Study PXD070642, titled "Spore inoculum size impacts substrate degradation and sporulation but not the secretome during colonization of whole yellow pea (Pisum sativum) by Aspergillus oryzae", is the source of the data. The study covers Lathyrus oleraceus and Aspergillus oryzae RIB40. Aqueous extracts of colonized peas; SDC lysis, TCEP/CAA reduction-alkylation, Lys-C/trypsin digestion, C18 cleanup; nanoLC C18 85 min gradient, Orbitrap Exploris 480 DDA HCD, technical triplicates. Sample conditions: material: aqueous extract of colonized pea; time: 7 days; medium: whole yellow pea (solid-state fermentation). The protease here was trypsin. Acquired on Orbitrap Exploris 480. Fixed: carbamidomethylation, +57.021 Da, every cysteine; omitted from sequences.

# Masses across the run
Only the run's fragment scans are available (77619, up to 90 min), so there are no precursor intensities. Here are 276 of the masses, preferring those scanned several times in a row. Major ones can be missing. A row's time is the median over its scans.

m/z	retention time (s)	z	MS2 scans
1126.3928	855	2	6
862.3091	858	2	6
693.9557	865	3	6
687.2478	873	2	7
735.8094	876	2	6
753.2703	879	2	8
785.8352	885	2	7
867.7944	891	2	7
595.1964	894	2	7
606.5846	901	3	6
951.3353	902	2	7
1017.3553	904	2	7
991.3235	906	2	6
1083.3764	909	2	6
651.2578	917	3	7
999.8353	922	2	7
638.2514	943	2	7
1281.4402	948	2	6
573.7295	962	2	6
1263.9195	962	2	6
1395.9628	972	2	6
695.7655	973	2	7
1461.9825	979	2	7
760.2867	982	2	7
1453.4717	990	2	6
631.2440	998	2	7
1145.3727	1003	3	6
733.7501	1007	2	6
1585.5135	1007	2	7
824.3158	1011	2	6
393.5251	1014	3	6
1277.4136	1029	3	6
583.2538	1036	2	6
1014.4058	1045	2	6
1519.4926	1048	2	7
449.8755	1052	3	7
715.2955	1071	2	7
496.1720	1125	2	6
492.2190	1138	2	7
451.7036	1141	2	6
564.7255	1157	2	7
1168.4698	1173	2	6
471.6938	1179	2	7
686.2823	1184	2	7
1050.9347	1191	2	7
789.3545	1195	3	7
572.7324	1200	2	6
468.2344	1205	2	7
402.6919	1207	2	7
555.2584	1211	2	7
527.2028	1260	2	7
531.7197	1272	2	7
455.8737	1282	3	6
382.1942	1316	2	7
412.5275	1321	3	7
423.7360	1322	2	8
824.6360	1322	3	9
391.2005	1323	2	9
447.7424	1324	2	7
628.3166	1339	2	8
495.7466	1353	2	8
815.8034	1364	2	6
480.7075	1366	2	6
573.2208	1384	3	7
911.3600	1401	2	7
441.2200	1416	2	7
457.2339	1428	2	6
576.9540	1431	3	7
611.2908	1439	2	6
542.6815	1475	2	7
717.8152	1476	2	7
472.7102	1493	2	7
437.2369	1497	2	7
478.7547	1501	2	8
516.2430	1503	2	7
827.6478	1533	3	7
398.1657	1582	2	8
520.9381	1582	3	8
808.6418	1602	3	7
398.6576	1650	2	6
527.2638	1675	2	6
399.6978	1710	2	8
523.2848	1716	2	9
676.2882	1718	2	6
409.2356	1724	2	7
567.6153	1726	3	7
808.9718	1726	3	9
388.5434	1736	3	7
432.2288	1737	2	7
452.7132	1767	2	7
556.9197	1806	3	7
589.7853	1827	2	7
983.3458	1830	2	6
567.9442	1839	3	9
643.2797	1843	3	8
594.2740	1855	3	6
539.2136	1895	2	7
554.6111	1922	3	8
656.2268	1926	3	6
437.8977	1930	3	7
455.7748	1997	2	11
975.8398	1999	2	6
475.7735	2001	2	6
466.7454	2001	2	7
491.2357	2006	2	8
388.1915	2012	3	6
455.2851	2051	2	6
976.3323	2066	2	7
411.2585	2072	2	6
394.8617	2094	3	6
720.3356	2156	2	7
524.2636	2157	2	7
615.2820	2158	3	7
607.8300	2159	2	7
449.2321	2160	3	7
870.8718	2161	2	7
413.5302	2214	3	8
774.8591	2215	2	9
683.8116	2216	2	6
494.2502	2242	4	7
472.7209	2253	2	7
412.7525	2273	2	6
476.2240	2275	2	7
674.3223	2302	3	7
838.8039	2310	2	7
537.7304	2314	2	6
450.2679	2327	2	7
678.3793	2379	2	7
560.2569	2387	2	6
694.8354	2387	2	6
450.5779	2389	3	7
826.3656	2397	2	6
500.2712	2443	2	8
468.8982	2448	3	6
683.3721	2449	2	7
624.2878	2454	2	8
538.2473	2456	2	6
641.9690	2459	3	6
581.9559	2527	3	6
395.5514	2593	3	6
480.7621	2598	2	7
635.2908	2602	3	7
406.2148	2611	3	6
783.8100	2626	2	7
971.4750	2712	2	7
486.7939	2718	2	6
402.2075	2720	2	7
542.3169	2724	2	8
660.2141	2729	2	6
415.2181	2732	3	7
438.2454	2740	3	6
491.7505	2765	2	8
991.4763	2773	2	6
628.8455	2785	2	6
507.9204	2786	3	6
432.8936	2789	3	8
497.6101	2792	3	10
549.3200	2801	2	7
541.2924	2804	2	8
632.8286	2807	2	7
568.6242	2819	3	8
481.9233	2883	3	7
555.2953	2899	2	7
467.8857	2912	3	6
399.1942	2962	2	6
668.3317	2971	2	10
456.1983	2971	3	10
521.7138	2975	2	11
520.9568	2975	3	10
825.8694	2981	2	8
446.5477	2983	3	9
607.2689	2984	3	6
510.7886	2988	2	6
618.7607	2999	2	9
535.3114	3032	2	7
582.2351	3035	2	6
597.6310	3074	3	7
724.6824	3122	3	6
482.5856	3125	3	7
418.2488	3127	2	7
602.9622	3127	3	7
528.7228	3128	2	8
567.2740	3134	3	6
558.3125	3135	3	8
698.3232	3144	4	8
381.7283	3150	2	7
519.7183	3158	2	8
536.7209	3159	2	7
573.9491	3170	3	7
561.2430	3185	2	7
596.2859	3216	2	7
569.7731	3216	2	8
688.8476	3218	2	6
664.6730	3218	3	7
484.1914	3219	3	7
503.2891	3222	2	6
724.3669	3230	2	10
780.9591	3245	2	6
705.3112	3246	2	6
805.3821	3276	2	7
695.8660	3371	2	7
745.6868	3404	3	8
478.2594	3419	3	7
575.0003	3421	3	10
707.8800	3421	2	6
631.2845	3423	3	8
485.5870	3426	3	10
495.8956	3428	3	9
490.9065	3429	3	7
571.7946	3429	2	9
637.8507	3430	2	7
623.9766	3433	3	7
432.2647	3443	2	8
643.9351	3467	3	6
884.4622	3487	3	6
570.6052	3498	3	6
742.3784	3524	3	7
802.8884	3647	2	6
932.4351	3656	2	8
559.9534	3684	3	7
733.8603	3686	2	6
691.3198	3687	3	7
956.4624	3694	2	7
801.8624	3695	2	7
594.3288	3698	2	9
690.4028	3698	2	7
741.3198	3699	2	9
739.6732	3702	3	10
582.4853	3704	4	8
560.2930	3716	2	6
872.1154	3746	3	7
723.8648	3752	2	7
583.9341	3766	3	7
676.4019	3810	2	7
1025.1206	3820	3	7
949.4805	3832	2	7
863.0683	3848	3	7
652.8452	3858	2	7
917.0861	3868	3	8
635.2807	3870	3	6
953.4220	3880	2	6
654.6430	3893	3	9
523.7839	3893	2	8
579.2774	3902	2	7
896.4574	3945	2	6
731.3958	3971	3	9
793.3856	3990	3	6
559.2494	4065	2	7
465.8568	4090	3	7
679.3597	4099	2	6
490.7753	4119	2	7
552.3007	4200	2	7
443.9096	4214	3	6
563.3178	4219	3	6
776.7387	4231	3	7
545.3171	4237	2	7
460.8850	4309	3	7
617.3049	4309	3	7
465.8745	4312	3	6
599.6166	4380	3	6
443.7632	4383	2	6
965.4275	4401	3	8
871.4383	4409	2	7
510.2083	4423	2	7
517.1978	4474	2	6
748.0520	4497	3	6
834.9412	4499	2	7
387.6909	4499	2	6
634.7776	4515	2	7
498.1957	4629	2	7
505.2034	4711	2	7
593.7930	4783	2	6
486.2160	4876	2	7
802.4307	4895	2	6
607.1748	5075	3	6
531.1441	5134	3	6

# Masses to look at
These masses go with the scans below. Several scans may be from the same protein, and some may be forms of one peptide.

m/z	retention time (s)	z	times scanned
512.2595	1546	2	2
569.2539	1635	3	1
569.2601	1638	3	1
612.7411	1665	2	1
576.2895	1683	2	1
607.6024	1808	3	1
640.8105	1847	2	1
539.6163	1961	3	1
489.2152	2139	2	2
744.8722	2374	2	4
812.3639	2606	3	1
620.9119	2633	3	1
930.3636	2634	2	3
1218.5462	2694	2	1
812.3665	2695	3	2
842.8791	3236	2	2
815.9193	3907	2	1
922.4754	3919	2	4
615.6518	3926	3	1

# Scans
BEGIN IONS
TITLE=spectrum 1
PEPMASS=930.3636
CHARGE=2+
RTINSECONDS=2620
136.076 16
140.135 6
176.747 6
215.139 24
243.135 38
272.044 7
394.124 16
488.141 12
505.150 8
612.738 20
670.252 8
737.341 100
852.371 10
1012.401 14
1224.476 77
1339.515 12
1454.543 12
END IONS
Assignment: IEYDDPDCDPGFTCR (prob. 99%)
Source protein: DNA, SC003 (AO090003000833, Q2UKF1)
Fragment matches:
| m/z | ion |
|---|---|
| 136.076 | Imm-Y |
| 215.139 | a2 |
| 243.135 | b2 |
| 394.124 | int. YDD |
| 612.738 | y10^2+ |
| 670.252 | y11^2+ |
| 737.341 | y6 |
| 852.371 | y7 |
| 1012.401 | y8 |
| 1224.476 | y10 |
| 1339.515 | y11 |
| 1454.543 | y12 |

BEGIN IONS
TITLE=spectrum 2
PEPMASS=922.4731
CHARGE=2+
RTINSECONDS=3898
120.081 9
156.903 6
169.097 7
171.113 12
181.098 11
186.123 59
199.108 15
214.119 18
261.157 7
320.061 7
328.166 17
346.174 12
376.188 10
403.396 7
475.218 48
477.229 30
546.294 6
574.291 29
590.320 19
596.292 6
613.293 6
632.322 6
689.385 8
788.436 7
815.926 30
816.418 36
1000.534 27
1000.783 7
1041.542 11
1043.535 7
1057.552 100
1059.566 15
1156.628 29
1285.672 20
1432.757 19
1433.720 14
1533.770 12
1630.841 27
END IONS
Assignment: NVPTFEVGPDVVITDNK (prob. 99%)
Source protein: DNA, SC003 (AO090003000833, Q2UKF1)
Fragment matches:
| m/z | ion |
|---|---|
| 120.081 | Imm-F |
| 171.113 | int. PT-28 |
| 181.098 | int. PT-18 |
| 186.123 | a2 |
| 199.108 | int. PT |
| 214.119 | b2 |
| 261.157 | y2 |
| 376.188 | y3 |
| 475.218 | int. PTFE |
| 477.229 | y4 |
| 574.291 | int. PTFEV |
| 590.320 | y5 |
| 689.385 | y6 |
| 815.926 | y15^2+ |
| 1000.534 | y9 |
| 1057.552 | y10 |
| 1156.628 | y11 |
| 1285.672 | y12 |
| 1432.757 | y13 |
| 1533.770 | y14 |
| 1630.841 | y15 |

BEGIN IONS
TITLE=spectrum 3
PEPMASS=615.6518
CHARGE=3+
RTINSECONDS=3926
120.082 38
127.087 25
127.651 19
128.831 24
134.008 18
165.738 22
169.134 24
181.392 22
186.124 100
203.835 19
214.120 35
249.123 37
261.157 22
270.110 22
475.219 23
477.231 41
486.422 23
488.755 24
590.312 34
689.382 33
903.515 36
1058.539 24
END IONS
Assignment: NVPTFEVGPDVVITDNK picked at isotope +1 (prob. 90%)
Source protein: DNA, SC003 (AO090003000833, Q2UKF1)
Fragment matches:
| m/z | ion |
|---|---|
| 120.082 | Imm-F |
| 186.124 | a2 |
| 214.120 | b2 |
| 249.123 | int. TF |
| 261.157 | y2 |
| 270.110 | int. GPD |
| 475.219 | int. PTFE |
| 477.231 | y4 |
| 590.312 | y5 |
| 689.382 | y6 |

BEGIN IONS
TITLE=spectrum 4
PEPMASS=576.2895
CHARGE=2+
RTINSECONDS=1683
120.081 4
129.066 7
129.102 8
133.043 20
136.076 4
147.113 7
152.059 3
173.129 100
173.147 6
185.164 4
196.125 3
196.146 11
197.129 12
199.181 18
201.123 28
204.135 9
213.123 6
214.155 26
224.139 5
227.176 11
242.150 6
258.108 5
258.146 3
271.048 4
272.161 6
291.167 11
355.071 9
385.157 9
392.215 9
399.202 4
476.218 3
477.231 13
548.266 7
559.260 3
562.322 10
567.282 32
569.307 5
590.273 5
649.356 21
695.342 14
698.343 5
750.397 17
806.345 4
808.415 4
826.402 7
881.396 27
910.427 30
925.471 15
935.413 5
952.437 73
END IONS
Assignment: QICTSGLTSGK (prob. 99%)
Source protein: DNA, SC003 (AO090003000833, Q2UKF1)
Fragment matches:
| m/z | ion |
|---|---|
| 129.102 | y1-18 |
| 133.043 | Imm-C(cam) |
| 147.113 | y1 |
| 204.135 | y2 |
| 214.155 | a2 |
| 224.139 | b2-18 |
| 242.150 | b2 |
| 258.146 | int. SGL |
| 272.161 | int. GLT |
| 291.167 | y3 |
| 385.157 | b3-17 |
| 392.215 | y4 |
| 562.322 | y6 |
| 567.282 | precursor-18^2+ |
| 649.356 | y7 |
| 750.397 | y8 |
| 910.427 | y9 |

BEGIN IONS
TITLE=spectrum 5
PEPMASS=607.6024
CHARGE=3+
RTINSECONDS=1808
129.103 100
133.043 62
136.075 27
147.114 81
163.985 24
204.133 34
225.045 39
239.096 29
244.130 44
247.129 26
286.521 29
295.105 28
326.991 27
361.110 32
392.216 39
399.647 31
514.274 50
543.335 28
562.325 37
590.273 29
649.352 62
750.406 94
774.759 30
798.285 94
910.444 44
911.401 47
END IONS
Relative to scan 4, this peptide measures about 669.22 Da heavier. Recurring here: scan 4's y1, y2, y4, y6, y7, y8 and y9.
Assignment: DGACHEQICTSGLTSGK (prob. 99%)
Source protein: DNA, SC003 (AO090003000833, Q2UKF1)
Fragment matches:
| m/z | ion |
|---|---|
| 129.103 | y1-18 |
| 133.043 | Imm-C(cam) |
| 147.114 | y1 |
| 204.133 | y2 |
| 392.216 | y4 |
| 399.647 | b7^2+ |
| 562.325 | y6 |
| 649.352 | y7 |
| 750.406 | y8 |
| 798.285 | b7 |
| 910.444 | y9 |

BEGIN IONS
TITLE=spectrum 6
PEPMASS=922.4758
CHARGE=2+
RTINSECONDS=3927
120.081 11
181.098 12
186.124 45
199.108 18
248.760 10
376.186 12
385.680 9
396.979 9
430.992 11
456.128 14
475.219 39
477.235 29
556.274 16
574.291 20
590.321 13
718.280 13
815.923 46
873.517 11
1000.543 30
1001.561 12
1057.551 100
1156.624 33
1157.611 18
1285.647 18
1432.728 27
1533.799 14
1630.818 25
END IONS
Same precursor as scan 2 and at about the same time. Recurring here: scan 2's y9, y10, y11, y12, y13, y14, y15 and y15^2+.
Assignment: NVPTFEVGPDVVITDNK (prob. 99%)
Source protein: DNA, SC003 (AO090003000833, Q2UKF1)
Fragment matches:
| m/z | ion |
|---|---|
| 120.081 | Imm-F |
| 181.098 | int. PT-18 |
| 186.124 | a2 |
| 199.108 | int. PT |
| 376.186 | y3 |
| 475.219 | int. PTFE |
| 477.235 | y4 |
| 574.291 | int. PTFEV |
| 590.321 | y5 |
| 815.923 | y15^2+ |
| 1000.543 | y9 |
| 1057.551 | y10 |
| 1156.624 | y11 |
| 1285.647 | y12 |
| 1432.728 | y13 |
| 1533.799 | y14 |
| 1630.818 | y15 |

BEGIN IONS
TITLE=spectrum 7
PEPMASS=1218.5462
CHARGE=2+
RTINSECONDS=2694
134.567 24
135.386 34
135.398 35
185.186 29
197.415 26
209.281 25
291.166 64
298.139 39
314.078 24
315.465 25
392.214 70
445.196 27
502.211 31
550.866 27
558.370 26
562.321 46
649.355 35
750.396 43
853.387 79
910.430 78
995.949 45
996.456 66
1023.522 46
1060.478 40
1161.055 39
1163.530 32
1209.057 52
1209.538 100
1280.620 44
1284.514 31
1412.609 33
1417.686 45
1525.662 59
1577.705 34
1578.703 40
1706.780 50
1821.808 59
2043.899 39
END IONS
Assignment: DTVEGLDGACHEQICTSGLTSGK picked at isotope +1 (prob. 99%)
Source protein: DNA, SC003 (AO090003000833, Q2UKF1)
Fragment matches:
| m/z | ion |
|---|---|
| 291.166 | y3 |
| 298.139 | b3-18 |
| 392.214 | y4 |
| 445.196 | b4 |
| 502.211 | b5 |
| 562.321 | y6 |
| 649.355 | y7 |
| 750.396 | y8 |
| 853.387 | y16^2+ |
| 910.430 | y9 |
| 995.949 | y19^2+ |
| 996.456 | y19^2+ M+1 |
| 1023.522 | y10 |
| 1060.478 | y20^2+ |
| 1209.057 | precursor-18^2+ |
| 1209.538 | precursor-17^2+ |
| 1280.620 | y12 |
| 1284.514 | b12 |
| 1417.686 | y13 |
| 1525.662 | b14 |
| 1577.705 | y14 |
| 1578.703 | y14 M+1 |
| 2043.899 | b19 |

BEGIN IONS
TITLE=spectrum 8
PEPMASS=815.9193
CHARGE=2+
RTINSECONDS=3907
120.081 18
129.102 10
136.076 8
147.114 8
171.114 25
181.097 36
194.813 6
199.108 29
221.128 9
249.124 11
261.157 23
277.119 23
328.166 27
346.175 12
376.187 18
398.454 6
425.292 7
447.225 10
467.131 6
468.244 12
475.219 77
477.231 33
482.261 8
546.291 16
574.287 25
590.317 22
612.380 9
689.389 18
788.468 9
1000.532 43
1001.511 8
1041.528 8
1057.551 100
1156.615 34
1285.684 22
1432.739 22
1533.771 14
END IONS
Compared with scan 2, this peptide measures about 213.11 Da lighter. Recurring here: that scan's y5, y6, y9, y10, y11, y12, y13 and y14.
Assignment: PTFEVGPDVVITDNK (prob. 99%)
Source protein: DNA, SC003 (AO090003000833, Q2UKF1)
Fragment matches:
| m/z | ion |
|---|---|
| 120.081 | Imm-F |
| 129.102 | y1-18 |
| 147.114 | y1 |
| 171.114 | a2 |
| 181.097 | b2-18 |
| 199.108 | b2 |
| 221.128 | int. TF-28 |
| 249.124 | int. TF |
| 261.157 | y2 |
| 277.119 | int. FE |
| 328.166 | b3-18 |
| 346.175 | b3 |
| 376.187 | y3 |
| 447.225 | a4 |
| 475.219 | b4 |
| 477.231 | y4 |
| 546.291 | a5 |
| 574.287 | b5 |
| 590.317 | y5 |
| 689.389 | y6 |
| 1000.532 | y9 |
| 1041.528 | b10 |
| 1057.551 | y10 |
| 1156.615 | y11 |
| 1285.684 | y12 |
| 1432.739 | y13 |
| 1533.771 | y14 |

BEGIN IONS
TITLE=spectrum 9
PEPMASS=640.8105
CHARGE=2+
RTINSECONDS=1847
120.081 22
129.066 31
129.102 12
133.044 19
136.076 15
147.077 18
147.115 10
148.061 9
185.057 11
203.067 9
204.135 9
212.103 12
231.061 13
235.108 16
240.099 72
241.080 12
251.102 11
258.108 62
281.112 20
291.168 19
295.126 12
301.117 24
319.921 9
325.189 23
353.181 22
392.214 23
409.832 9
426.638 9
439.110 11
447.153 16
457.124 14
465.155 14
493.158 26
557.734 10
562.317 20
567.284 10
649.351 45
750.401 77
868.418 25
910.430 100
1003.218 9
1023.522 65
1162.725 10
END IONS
Compared with scan 4, the neutral mass is about 129.04 Da heavier. The peaks in common include scan 4's y1, y2, y3, y4, y6, y7, y8 and y9.
Assignment: EQICTSGLTSGK (prob. 99%)
Source protein: DNA, SC003 (AO090003000833, Q2UKF1)
Fragment matches:
| m/z | ion |
|---|---|
| 129.102 | y1-18 |
| 133.044 | Imm-C(cam) |
| 147.115 | y1 |
| 204.135 | y2 |
| 240.099 | b2-18 |
| 241.080 | b2-17 |
| 258.108 | b2 |
| 291.168 | y3 |
| 353.181 | b3-18 |
| 392.214 | y4 |
| 562.317 | y6 |
| 567.284 | y11-18^2+ |
| 649.351 | y7 |
| 750.401 | y8 |
| 910.430 | y9 |
| 1023.522 | y10 |

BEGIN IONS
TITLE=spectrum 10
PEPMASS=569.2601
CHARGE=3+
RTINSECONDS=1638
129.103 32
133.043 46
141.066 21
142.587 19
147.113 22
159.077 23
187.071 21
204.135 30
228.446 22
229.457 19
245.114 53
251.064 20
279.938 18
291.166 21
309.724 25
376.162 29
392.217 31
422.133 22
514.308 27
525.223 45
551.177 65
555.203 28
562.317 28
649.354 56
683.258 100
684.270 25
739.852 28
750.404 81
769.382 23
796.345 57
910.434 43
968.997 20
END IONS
Against scan 5, the neutral mass is about 115.03 Da lighter. The peaks in common include scan 5's y1, y2, y4, y6, y7, y8 and y9. Moved by the same mass: scan 5's b7 to 683.258 (b6 here).
Assignment: GACHEQICTSGLTSGK (prob. 99%)
Source protein: DNA, SC003 (AO090003000833, Q2UKF1)
Fragment matches:
| m/z | ion |
|---|---|
| 129.103 | y1-18 |
| 133.043 | Imm-C(cam) |
| 147.113 | y1 |
| 204.135 | y2 |
| 291.166 | y3 |
| 392.217 | y4 |
| 555.203 | b5 |
| 562.317 | y6 |
| 649.354 | y7 |
| 683.258 | b6 |
| 750.404 | y8 |
| 796.345 | b7 |
| 910.434 | y9 |

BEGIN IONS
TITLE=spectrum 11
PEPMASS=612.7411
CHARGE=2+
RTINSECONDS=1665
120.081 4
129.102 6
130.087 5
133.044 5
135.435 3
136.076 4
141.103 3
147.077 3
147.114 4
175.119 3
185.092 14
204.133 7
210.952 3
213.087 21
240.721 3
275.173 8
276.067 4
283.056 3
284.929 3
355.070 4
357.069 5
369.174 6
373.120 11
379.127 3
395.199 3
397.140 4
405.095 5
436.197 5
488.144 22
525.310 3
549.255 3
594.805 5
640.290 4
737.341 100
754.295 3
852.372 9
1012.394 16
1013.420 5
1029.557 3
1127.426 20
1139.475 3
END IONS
Compared with scan 1, the neutral mass is about 635.25 Da lighter. Shared peaks include that scan's y6, y7 and y8.
Assignment: PDCDPGFTCR (prob. 99%)
Source protein: DNA, SC003 (AO090003000833, Q2UKF1)
Fragment matches:
| m/z | ion |
|---|---|
| 120.081 | Imm-F |
| 133.044 | Imm-C(cam) |
| 175.119 | y1 |
| 185.092 | a2 |
| 213.087 | b2 |
| 276.067 | int. DC |
| 369.174 | y6^2+ |
| 373.120 | b3 |
| 436.197 | y3 |
| 488.144 | b4 |
| 640.290 | y5 |
| 737.341 | y6 |
| 852.372 | y7 |
| 1012.394 | y8 |
| 1127.426 | y9 |

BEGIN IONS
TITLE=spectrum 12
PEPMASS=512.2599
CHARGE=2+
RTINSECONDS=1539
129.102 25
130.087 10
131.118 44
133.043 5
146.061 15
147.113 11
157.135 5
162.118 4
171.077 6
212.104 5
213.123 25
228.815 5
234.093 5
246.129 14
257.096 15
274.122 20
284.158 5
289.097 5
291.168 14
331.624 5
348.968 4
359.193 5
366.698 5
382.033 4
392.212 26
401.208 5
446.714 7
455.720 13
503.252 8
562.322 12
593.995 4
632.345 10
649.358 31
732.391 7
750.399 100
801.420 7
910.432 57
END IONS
Relative to scan 4, this peptide measures about 128.06 Da lighter. Shared peaks include that scan's y1, y3, y4, y6, y7, y8 and y9.
Assignment: ICTSGLTSGK (prob. 99%)
Source protein: DNA, SC003 (AO090003000833, Q2UKF1)
Fragment matches:
| m/z | ion |
|---|---|
| 129.102 | y1-18 |
| 130.087 | y1-17 |
| 133.043 | Imm-C(cam) |
| 147.113 | y1 |
| 246.129 | a2 |
| 274.122 | b2 |
| 291.168 | y3 |
| 359.193 | int. TSGL |
| 366.698 | y8-18^2+ |
| 392.212 | y4 |
| 446.714 | y9-18^2+ |
| 455.720 | y9^2+ |
| 503.252 | precursor-18^2+ |
| 562.322 | y6 |
| 649.358 | y7 |
| 732.391 | y8-18 |
| 750.399 | y8 |
| 910.432 | y9 |

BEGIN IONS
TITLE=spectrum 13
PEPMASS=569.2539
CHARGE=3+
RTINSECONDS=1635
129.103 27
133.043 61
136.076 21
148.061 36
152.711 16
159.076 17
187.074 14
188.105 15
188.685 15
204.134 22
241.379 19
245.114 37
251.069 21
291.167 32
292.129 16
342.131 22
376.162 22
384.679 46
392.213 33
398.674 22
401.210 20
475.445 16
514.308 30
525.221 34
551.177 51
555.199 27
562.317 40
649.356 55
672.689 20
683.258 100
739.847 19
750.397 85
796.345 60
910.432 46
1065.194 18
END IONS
Same precursor as scan 10 and at about the same time. Shared peaks include scan 10's b7, y2, y3, y4, y6, y7, y8 and y9.
Assignment: GACHEQICTSGLTSGK (prob. 90%)
Source protein: DNA, SC003 (AO090003000833, Q2UKF1)
Fragment matches:
| m/z | ion |
|---|---|
| 129.103 | y1-18 |
| 133.043 | Imm-C(cam) |
| 204.134 | y2 |
| 291.167 | y3 |
| 342.131 | b6^2+ |
| 392.213 | y4 |
| 398.674 | b7^2+ |
| 555.199 | b5 |
| 562.317 | y6 |
| 649.356 | y7 |
| 683.258 | b6 |
| 750.397 | y8 |
| 796.345 | b7 |
| 910.432 | y9 |

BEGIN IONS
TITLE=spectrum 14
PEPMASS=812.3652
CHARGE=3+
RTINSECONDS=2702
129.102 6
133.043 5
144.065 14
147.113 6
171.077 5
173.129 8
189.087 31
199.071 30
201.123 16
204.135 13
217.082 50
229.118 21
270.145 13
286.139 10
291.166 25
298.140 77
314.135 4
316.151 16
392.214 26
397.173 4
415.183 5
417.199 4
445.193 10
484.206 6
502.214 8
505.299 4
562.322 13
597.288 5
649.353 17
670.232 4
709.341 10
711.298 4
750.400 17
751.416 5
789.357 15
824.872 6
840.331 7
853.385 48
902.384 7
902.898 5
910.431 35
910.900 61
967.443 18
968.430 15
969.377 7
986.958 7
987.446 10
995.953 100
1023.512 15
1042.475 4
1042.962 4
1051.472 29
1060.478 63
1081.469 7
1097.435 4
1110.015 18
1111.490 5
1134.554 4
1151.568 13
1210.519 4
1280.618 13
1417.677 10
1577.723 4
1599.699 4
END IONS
Compared with scan 5, this peptide measures about 614.29 Da heavier. Shared peaks include scan 5's y1, y2, y4, y6, y7, y8 and y9.
Assignment: DTVEGLDGACHEQICTSGLTSGK (prob. 99%)
Source protein: DNA, SC003 (AO090003000833, Q2UKF1)
Fragment matches:
| m/z | ion |
|---|---|
| 129.102 | y1-18 |
| 133.043 | Imm-C(cam) |
| 147.113 | y1 |
| 173.129 | int. TV-28 |
| 189.087 | a2 |
| 199.071 | b2-18 |
| 201.123 | int. TV |
| 204.135 | y2 |
| 217.082 | b2 |
| 229.118 | int. VE |
| 286.139 | int. VEG |
| 291.166 | y3 |
| 298.140 | b3-18 |
| 316.151 | b3 |
| 392.214 | y4 |
| 415.183 | int. EGLD |
| 417.199 | a4 |
| 445.193 | b4 |
| 484.206 | b5-18 |
| 502.214 | b5 |
| 505.299 | y5 |
| 562.322 | y6 |
| 597.288 | b6-18 |
| 649.353 | y7 |
| 709.341 | y13^2+ |
| 750.400 | y8 |
| 789.357 | y14^2+ |
| 824.872 | y15^2+ |
| 853.385 | y16^2+ |
| 902.384 | y17-17^2+ |
| 910.431 | y9 |
| 910.900 | y17^2+ |
| 967.443 | y18^2+ |
| 987.446 | y19-17^2+ |
| 995.953 | y19^2+ |
| 1023.512 | y10 |
| 1051.472 | y20-18^2+ |
| 1060.478 | y20^2+ |
| 1110.015 | y21^2+ |
| 1134.554 | y11-17 |
| 1151.568 | y11 |
| 1280.618 | y12 |
| 1417.677 | y13 |

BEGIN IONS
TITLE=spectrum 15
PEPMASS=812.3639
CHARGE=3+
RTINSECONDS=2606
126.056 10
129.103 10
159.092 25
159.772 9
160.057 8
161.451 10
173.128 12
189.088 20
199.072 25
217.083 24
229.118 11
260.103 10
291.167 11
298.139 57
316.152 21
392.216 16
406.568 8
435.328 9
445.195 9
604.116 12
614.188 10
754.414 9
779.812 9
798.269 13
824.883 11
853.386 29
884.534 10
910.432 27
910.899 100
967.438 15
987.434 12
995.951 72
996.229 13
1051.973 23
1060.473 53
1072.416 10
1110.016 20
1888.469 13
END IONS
The same precursor as scan 14, but 2 min earlier. Recurring here: that scan's y9, y15^2+, y16^2+, y17^2+, y18^2+, y19^2+, y20^2+ and y21^2+.
Assignment: DTVEGLDGACHEQICTSGLTSGK (prob. 90%)
Source protein: DNA, SC003 (AO090003000833, Q2UKF1)
Fragment matches:
| m/z | ion |
|---|---|
| 129.103 | y1-18 |
| 189.088 | a2 |
| 199.072 | b2-18 |
| 217.083 | b2 |
| 229.118 | int. VE |
| 291.167 | y3 |
| 298.139 | b3-18 |
| 316.152 | b3 |
| 392.216 | y4 |
| 445.195 | b4 |
| 824.883 | y15^2+ |
| 853.386 | y16^2+ |
| 910.432 | y9 |
| 910.899 | y17^2+ |
| 967.438 | y18^2+ |
| 987.434 | y19-17^2+ |
| 995.951 | y19^2+ |
| 1051.973 | y20-17^2+ |
| 1060.473 | y20^2+ |
| 1110.016 | y21^2+ |

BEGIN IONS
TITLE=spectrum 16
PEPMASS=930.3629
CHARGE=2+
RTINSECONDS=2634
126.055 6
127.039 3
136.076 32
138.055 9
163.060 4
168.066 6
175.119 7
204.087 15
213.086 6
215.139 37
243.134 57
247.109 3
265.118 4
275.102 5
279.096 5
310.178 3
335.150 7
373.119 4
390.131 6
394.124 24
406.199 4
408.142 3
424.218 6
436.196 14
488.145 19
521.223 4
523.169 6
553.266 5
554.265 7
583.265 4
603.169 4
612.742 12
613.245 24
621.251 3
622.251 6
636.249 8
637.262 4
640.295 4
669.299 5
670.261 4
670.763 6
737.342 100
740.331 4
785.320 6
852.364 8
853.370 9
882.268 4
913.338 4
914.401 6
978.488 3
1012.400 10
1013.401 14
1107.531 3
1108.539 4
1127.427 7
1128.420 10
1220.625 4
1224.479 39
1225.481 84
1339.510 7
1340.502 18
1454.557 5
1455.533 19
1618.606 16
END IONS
The same precursor as scan 1 and at about the same time. The peaks in common include that scan's y6, y7, y8, y10, y10^2+, y11, y11^2+ and y12.
Assignment: IEYDDPDCDPGFTCR (prob. 99%)
Source protein: DNA, SC003 (AO090003000833, Q2UKF1)
Fragment matches:
| m/z | ion |
|---|---|
| 136.076 | Imm-Y |
| 175.119 | y1 |
| 213.086 | int. DP |
| 215.139 | a2 |
| 243.134 | b2 |
| 279.096 | int. YD |
| 335.150 | y2 |
| 373.119 | int. PDC |
| 390.131 | int. EYD-18 |
| 394.124 | int. YDD |
| 406.199 | b3 |
| 408.142 | int. EYD |
| 436.196 | y3 |
| 488.145 | int. DPDC |
| 521.223 | b4 |
| 523.169 | int. EYDD |
| 583.265 | y4 |
| 612.742 | y10^2+ |
| 636.249 | b5 |
| 640.295 | y5 |
| 670.261 | y11^2+ |
| 670.763 | y11^2+ M+1 |
| 737.342 | y6 |
| 852.364 | y7 |
| 853.370 | y7 M+1 |
| 1012.400 | y8 |
| 1127.427 | y9 |
| 1224.479 | y10 |
| 1339.510 | y11 |
| 1454.557 | y12 |

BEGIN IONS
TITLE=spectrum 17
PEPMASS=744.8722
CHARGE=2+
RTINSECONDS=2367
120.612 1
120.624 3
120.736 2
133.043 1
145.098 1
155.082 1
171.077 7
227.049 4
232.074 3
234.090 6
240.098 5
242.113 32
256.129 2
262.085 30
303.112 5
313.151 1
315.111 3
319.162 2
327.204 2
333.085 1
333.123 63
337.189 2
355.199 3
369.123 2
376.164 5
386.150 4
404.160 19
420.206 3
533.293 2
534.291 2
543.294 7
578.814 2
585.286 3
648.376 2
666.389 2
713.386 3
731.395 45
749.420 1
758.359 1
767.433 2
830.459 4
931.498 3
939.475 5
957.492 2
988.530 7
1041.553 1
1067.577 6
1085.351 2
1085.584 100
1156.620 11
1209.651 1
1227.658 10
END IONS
Assignment: TCAAPGTVPTLTGDK (prob. 99%)
Source protein: DNA, SC003 (AO090003000833, Q2UKF1)
Fragment matches:
| m/z | ion |
|---|---|
| 133.043 | Imm-C(cam) |
| 155.082 | int. PG |
| 232.074 | int. CA |
| 234.090 | a2 |
| 256.129 | int. PGT |
| 262.085 | b2 |
| 303.112 | int. CAA |
| 315.111 | b3-18 |
| 319.162 | y3 |
| 333.123 | b3 |
| 355.199 | int. PGTV |
| 376.164 | a4 |
| 386.150 | b4-18 |
| 404.160 | b4 |
| 420.206 | y4 |
| 533.293 | y5 |
| 534.291 | y11-18^2+ |
| 543.294 | y11^2+ |
| 578.814 | y12^2+ |
| 585.286 | int. PTLTGD |
| 713.386 | y7-18 |
| 731.395 | y7 |
| 830.459 | y8 |
| 988.530 | y10 |
| 1067.577 | y11-18 |
| 1085.584 | y11 |
| 1156.620 | y12 |
| 1209.651 | y13-18 |
| 1227.658 | y13 |

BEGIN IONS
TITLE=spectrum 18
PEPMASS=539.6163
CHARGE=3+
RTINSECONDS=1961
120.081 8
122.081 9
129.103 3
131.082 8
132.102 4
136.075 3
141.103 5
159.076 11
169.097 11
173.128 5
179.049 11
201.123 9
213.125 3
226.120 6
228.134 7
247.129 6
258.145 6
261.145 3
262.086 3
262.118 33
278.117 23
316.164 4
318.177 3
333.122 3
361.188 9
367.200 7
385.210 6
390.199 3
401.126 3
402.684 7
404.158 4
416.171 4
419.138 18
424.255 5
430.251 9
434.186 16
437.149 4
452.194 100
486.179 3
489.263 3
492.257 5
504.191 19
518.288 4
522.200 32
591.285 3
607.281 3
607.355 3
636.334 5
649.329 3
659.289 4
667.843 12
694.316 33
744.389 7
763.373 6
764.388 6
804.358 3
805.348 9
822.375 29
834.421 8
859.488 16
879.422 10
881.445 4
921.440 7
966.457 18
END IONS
Against scan 17, this peptide measures about 128.10 Da heavier. Shared peaks include that scan's b2, b3 and b4. Shifted by that mass, divided by the ion's charge: scan 17's y7 to 859.488 (y8 here), y11^2+ to 607.355 (y12^2+ here).
Assignment: TCAAPGTVPTLTGDKK (prob. 90%)
Source protein: DNA, SC003 (AO090003000833, Q2UKF1)
Fragment matches:
| m/z | ion |
|---|---|
| 129.103 | y1-18 |
| 262.086 | b2 |
| 333.122 | b3 |
| 404.158 | b4 |
| 430.251 | y8^2+ |
| 607.355 | y12^2+ |
| 659.289 | b7 |
| 859.488 | y8 |
Looks chimeric with: ISDQFVQDK, 2+, precursor 540.27. Ions: b2 201.123, y3 390.199, y5 636.334, y7 879.422, y8 966.457

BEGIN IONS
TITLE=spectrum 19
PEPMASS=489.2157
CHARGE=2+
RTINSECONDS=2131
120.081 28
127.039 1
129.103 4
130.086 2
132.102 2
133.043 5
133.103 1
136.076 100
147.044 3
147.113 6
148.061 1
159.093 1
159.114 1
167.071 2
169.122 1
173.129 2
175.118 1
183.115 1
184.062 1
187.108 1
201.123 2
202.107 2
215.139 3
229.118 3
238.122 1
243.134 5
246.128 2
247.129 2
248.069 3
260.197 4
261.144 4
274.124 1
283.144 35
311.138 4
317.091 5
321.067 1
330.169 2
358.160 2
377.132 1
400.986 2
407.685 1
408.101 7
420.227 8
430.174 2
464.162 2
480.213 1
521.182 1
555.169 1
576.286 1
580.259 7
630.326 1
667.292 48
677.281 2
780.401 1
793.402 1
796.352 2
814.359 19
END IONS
Assignment: YFSCCLK (prob. 99%)
Source protein: DNA, SC003 (AO090003000833, Q2UKF1)
Fragment matches:
| m/z | ion |
|---|---|
| 120.081 | Imm-F |
| 129.103 | y1-18 |
| 130.086 | y1-17 |
| 133.043 | Imm-C(cam) |
| 136.076 | Imm-Y |
| 147.113 | y1 |
| 246.128 | int. CL-28 |
| 248.069 | int. SC |
| 260.197 | y2 |
| 274.124 | int. CL |
| 283.144 | a2 |
| 311.138 | b2 |
| 321.067 | int. CC |
| 407.685 | y6^2+ |
| 408.101 | int. SCC |
| 420.227 | y3 |
| 480.213 | precursor-18^2+ |
| 521.182 | int. SCCL |
| 555.169 | int. FSCC |
| 580.259 | y4 |
| 667.292 | y5 |
| 796.352 | y6-18 |
| 814.359 | y6 |

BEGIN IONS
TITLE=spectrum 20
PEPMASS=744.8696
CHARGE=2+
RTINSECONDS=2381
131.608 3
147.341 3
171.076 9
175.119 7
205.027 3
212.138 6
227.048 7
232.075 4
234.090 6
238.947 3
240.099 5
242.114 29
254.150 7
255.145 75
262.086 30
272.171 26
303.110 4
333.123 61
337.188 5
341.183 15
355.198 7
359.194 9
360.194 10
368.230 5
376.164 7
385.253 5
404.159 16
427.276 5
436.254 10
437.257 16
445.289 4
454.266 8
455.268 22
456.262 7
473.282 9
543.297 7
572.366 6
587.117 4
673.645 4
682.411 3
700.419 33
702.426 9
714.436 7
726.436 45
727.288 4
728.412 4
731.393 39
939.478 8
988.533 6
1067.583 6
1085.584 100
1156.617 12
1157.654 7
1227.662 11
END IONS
Same precursor as scan 17 and at about the same time. Shared peaks include that scan's b3, b4, y7, y10, y11, y11^2+, y12 and y13.
Assignment: TCAAPGTVPTLTGDK (prob. 90%)
Source protein: DNA, SC003 (AO090003000833, Q2UKF1)
Fragment matches:
| m/z | ion |
|---|---|
| 234.090 | a2 |
| 262.086 | b2 |
| 303.110 | int. CAA |
| 333.123 | b3 |
| 355.198 | int. PGTV |
| 376.164 | a4 |
| 404.159 | b4 |
| 543.297 | y11^2+ |
| 731.393 | y7 |
| 988.533 | y10 |
| 1067.583 | y11-18 |
| 1085.584 | y11 |
| 1156.617 | y12 |
| 1227.662 | y13 |

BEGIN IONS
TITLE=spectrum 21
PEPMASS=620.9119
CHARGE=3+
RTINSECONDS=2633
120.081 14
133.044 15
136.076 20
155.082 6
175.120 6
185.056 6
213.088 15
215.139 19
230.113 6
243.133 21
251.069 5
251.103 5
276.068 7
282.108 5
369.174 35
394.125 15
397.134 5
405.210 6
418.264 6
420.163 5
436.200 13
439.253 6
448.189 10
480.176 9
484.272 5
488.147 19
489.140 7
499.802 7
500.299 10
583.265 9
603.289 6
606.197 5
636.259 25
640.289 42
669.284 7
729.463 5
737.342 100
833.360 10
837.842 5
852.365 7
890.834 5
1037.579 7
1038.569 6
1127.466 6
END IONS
Assignment: IEYDDPDCDPGFTCR picked at isotope +1 (prob. 99%)
Source protein: DNA, SC003 (AO090003000833, Q2UKF1)
Fragment matches:
| m/z | ion |
|---|---|
| 120.081 | Imm-F |
| 133.044 | Imm-C(cam) |
| 136.076 | Imm-Y |
| 155.082 | int. PG |
| 175.120 | y1 |
| 213.088 | int. DP |
| 215.139 | a2 |
| 243.133 | b2 |
| 276.068 | int. DC |
| 369.174 | y6^2+ |
| 394.125 | int. YDD |
| 436.200 | y3 |
| 488.147 | int. DPDC |
| 583.265 | y4 |
| 636.259 | b5 |
| 640.289 | y5 |
| 737.342 | y6 |
| 852.365 | y7 |

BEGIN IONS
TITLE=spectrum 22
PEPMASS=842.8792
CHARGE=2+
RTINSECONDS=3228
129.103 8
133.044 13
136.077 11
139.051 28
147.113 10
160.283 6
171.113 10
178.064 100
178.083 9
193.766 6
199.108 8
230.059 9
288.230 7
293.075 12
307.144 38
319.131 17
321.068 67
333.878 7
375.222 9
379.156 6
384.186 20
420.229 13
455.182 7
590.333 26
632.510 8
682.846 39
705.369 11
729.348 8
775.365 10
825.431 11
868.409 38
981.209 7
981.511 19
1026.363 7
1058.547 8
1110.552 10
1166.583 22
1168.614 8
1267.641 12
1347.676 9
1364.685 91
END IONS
Assignment: CCPTGQIYDGLICK (prob. 99%)
Source protein: DNA, SC003 (AO090003000833, Q2UKF1)
Fragment matches:
| m/z | ion |
|---|---|
| 129.103 | y1-18 |
| 133.044 | a1 |
| 136.077 | Imm-Y |
| 147.113 | y1 |
| 171.113 | int. GL |
| 199.108 | int. PT |
| 293.075 | a2 |
| 307.144 | y2 |
| 321.068 | b2 |
| 384.186 | int. PTGQ |
| 420.229 | y3 |
| 590.333 | y5 |
| 682.846 | y12^2+ |
| 705.369 | y6 |
| 868.409 | y7 |
| 981.511 | y8 |
| 1166.583 | y10 |
| 1267.641 | y11 |
| 1347.676 | y12-17 |
| 1364.685 | y12 |

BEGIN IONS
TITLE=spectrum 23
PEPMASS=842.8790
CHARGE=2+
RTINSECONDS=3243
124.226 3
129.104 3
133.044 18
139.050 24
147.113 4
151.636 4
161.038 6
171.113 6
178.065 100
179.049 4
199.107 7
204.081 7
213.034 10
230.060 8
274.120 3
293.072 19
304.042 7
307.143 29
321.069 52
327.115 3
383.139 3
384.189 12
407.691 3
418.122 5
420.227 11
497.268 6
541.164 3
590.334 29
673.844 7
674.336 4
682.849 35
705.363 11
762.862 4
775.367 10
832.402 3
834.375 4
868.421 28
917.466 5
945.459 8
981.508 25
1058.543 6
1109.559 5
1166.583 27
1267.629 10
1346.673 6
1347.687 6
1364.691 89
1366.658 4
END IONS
The same precursor as scan 22 and at about the same time. Recurring here: scan 22's y5, y6, y7, y8, y10, y11, y12 and y12^2+.
Assignment: CCPTGQIYDGLICK (prob. 99%)
Source protein: DNA, SC003 (AO090003000833, Q2UKF1)
Fragment matches:
| m/z | ion |
|---|---|
| 129.104 | y1-18 |
| 133.044 | a1 |
| 147.113 | y1 |
| 171.113 | int. GL |
| 199.107 | int. PT |
| 274.120 | int. IC |
| 293.072 | a2 |
| 307.143 | y2 |
| 321.069 | b2 |
| 384.189 | int. PTGQ |
| 418.122 | b3 |
| 420.227 | y3 |
| 590.334 | y5 |
| 673.844 | y12-18^2+ |
| 674.336 | y12-17^2+ |
| 682.849 | y12^2+ |
| 705.363 | y6 |
| 762.862 | y13^2+ |
| 868.421 | y7 |
| 981.508 | y8 |
| 1109.559 | y9 |
| 1166.583 | y10 |
| 1267.629 | y11 |
| 1346.673 | y12-18 |
| 1347.687 | y12-18 M+1 |
| 1364.691 | y12 |

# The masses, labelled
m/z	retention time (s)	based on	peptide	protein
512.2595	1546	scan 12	ICTSGLTSGK	DNA, SC003 (Q2UKF1)
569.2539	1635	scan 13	GACHEQICTSGLTSGK	DNA, SC003 (Q2UKF1)
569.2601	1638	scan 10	GACHEQICTSGLTSGK	DNA, SC003 (Q2UKF1)
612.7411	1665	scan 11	PDCDPGFTCR	DNA, SC003 (Q2UKF1)
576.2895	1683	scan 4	QICTSGLTSGK	DNA, SC003 (Q2UKF1)
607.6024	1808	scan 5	DGACHEQICTSGLTSGK	DNA, SC003 (Q2UKF1)
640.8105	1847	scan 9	EQICTSGLTSGK	DNA, SC003 (Q2UKF1)
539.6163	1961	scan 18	TCAAPGTVPTLTGDKK	DNA, SC003 (Q2UKF1)
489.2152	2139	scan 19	YFSCCLK	DNA, SC003 (Q2UKF1)
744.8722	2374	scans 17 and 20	TCAAPGTVPTLTGDK	DNA, SC003 (Q2UKF1)
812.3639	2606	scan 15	DTVEGLDGACHEQICTSGLTSGK	DNA, SC003 (Q2UKF1)
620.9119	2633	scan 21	IEYDDPDCDPGFTCR picked at isotope +1	DNA, SC003 (Q2UKF1)
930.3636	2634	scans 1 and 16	IEYDDPDCDPGFTCR	DNA, SC003 (Q2UKF1)
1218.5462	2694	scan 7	DTVEGLDGACHEQICTSGLTSGK picked at isotope +1	DNA, SC003 (Q2UKF1)
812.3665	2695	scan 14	DTVEGLDGACHEQICTSGLTSGK	DNA, SC003 (Q2UKF1)
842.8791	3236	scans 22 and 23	CCPTGQIYDGLICK	DNA, SC003 (Q2UKF1)
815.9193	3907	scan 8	PTFEVGPDVVITDNK	DNA, SC003 (Q2UKF1)
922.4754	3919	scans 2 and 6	NVPTFEVGPDVVITDNK	DNA, SC003 (Q2UKF1)
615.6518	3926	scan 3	NVPTFEVGPDVVITDNK picked at isotope +1	DNA, SC003 (Q2UKF1)

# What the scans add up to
- Scans 1, 2, 3, 4, 5, 6, 7, 8, 9, 10, 11, 12, 13, 14, 15, 16, 17, 18, 19, 20, 21, 22 and 23: 14 peptides of DNA, SC003 (AO090003000833, Q2UKF1). These scans cover residues 26-57, 61-83, 114-127 and 146-168 of its 338 residues.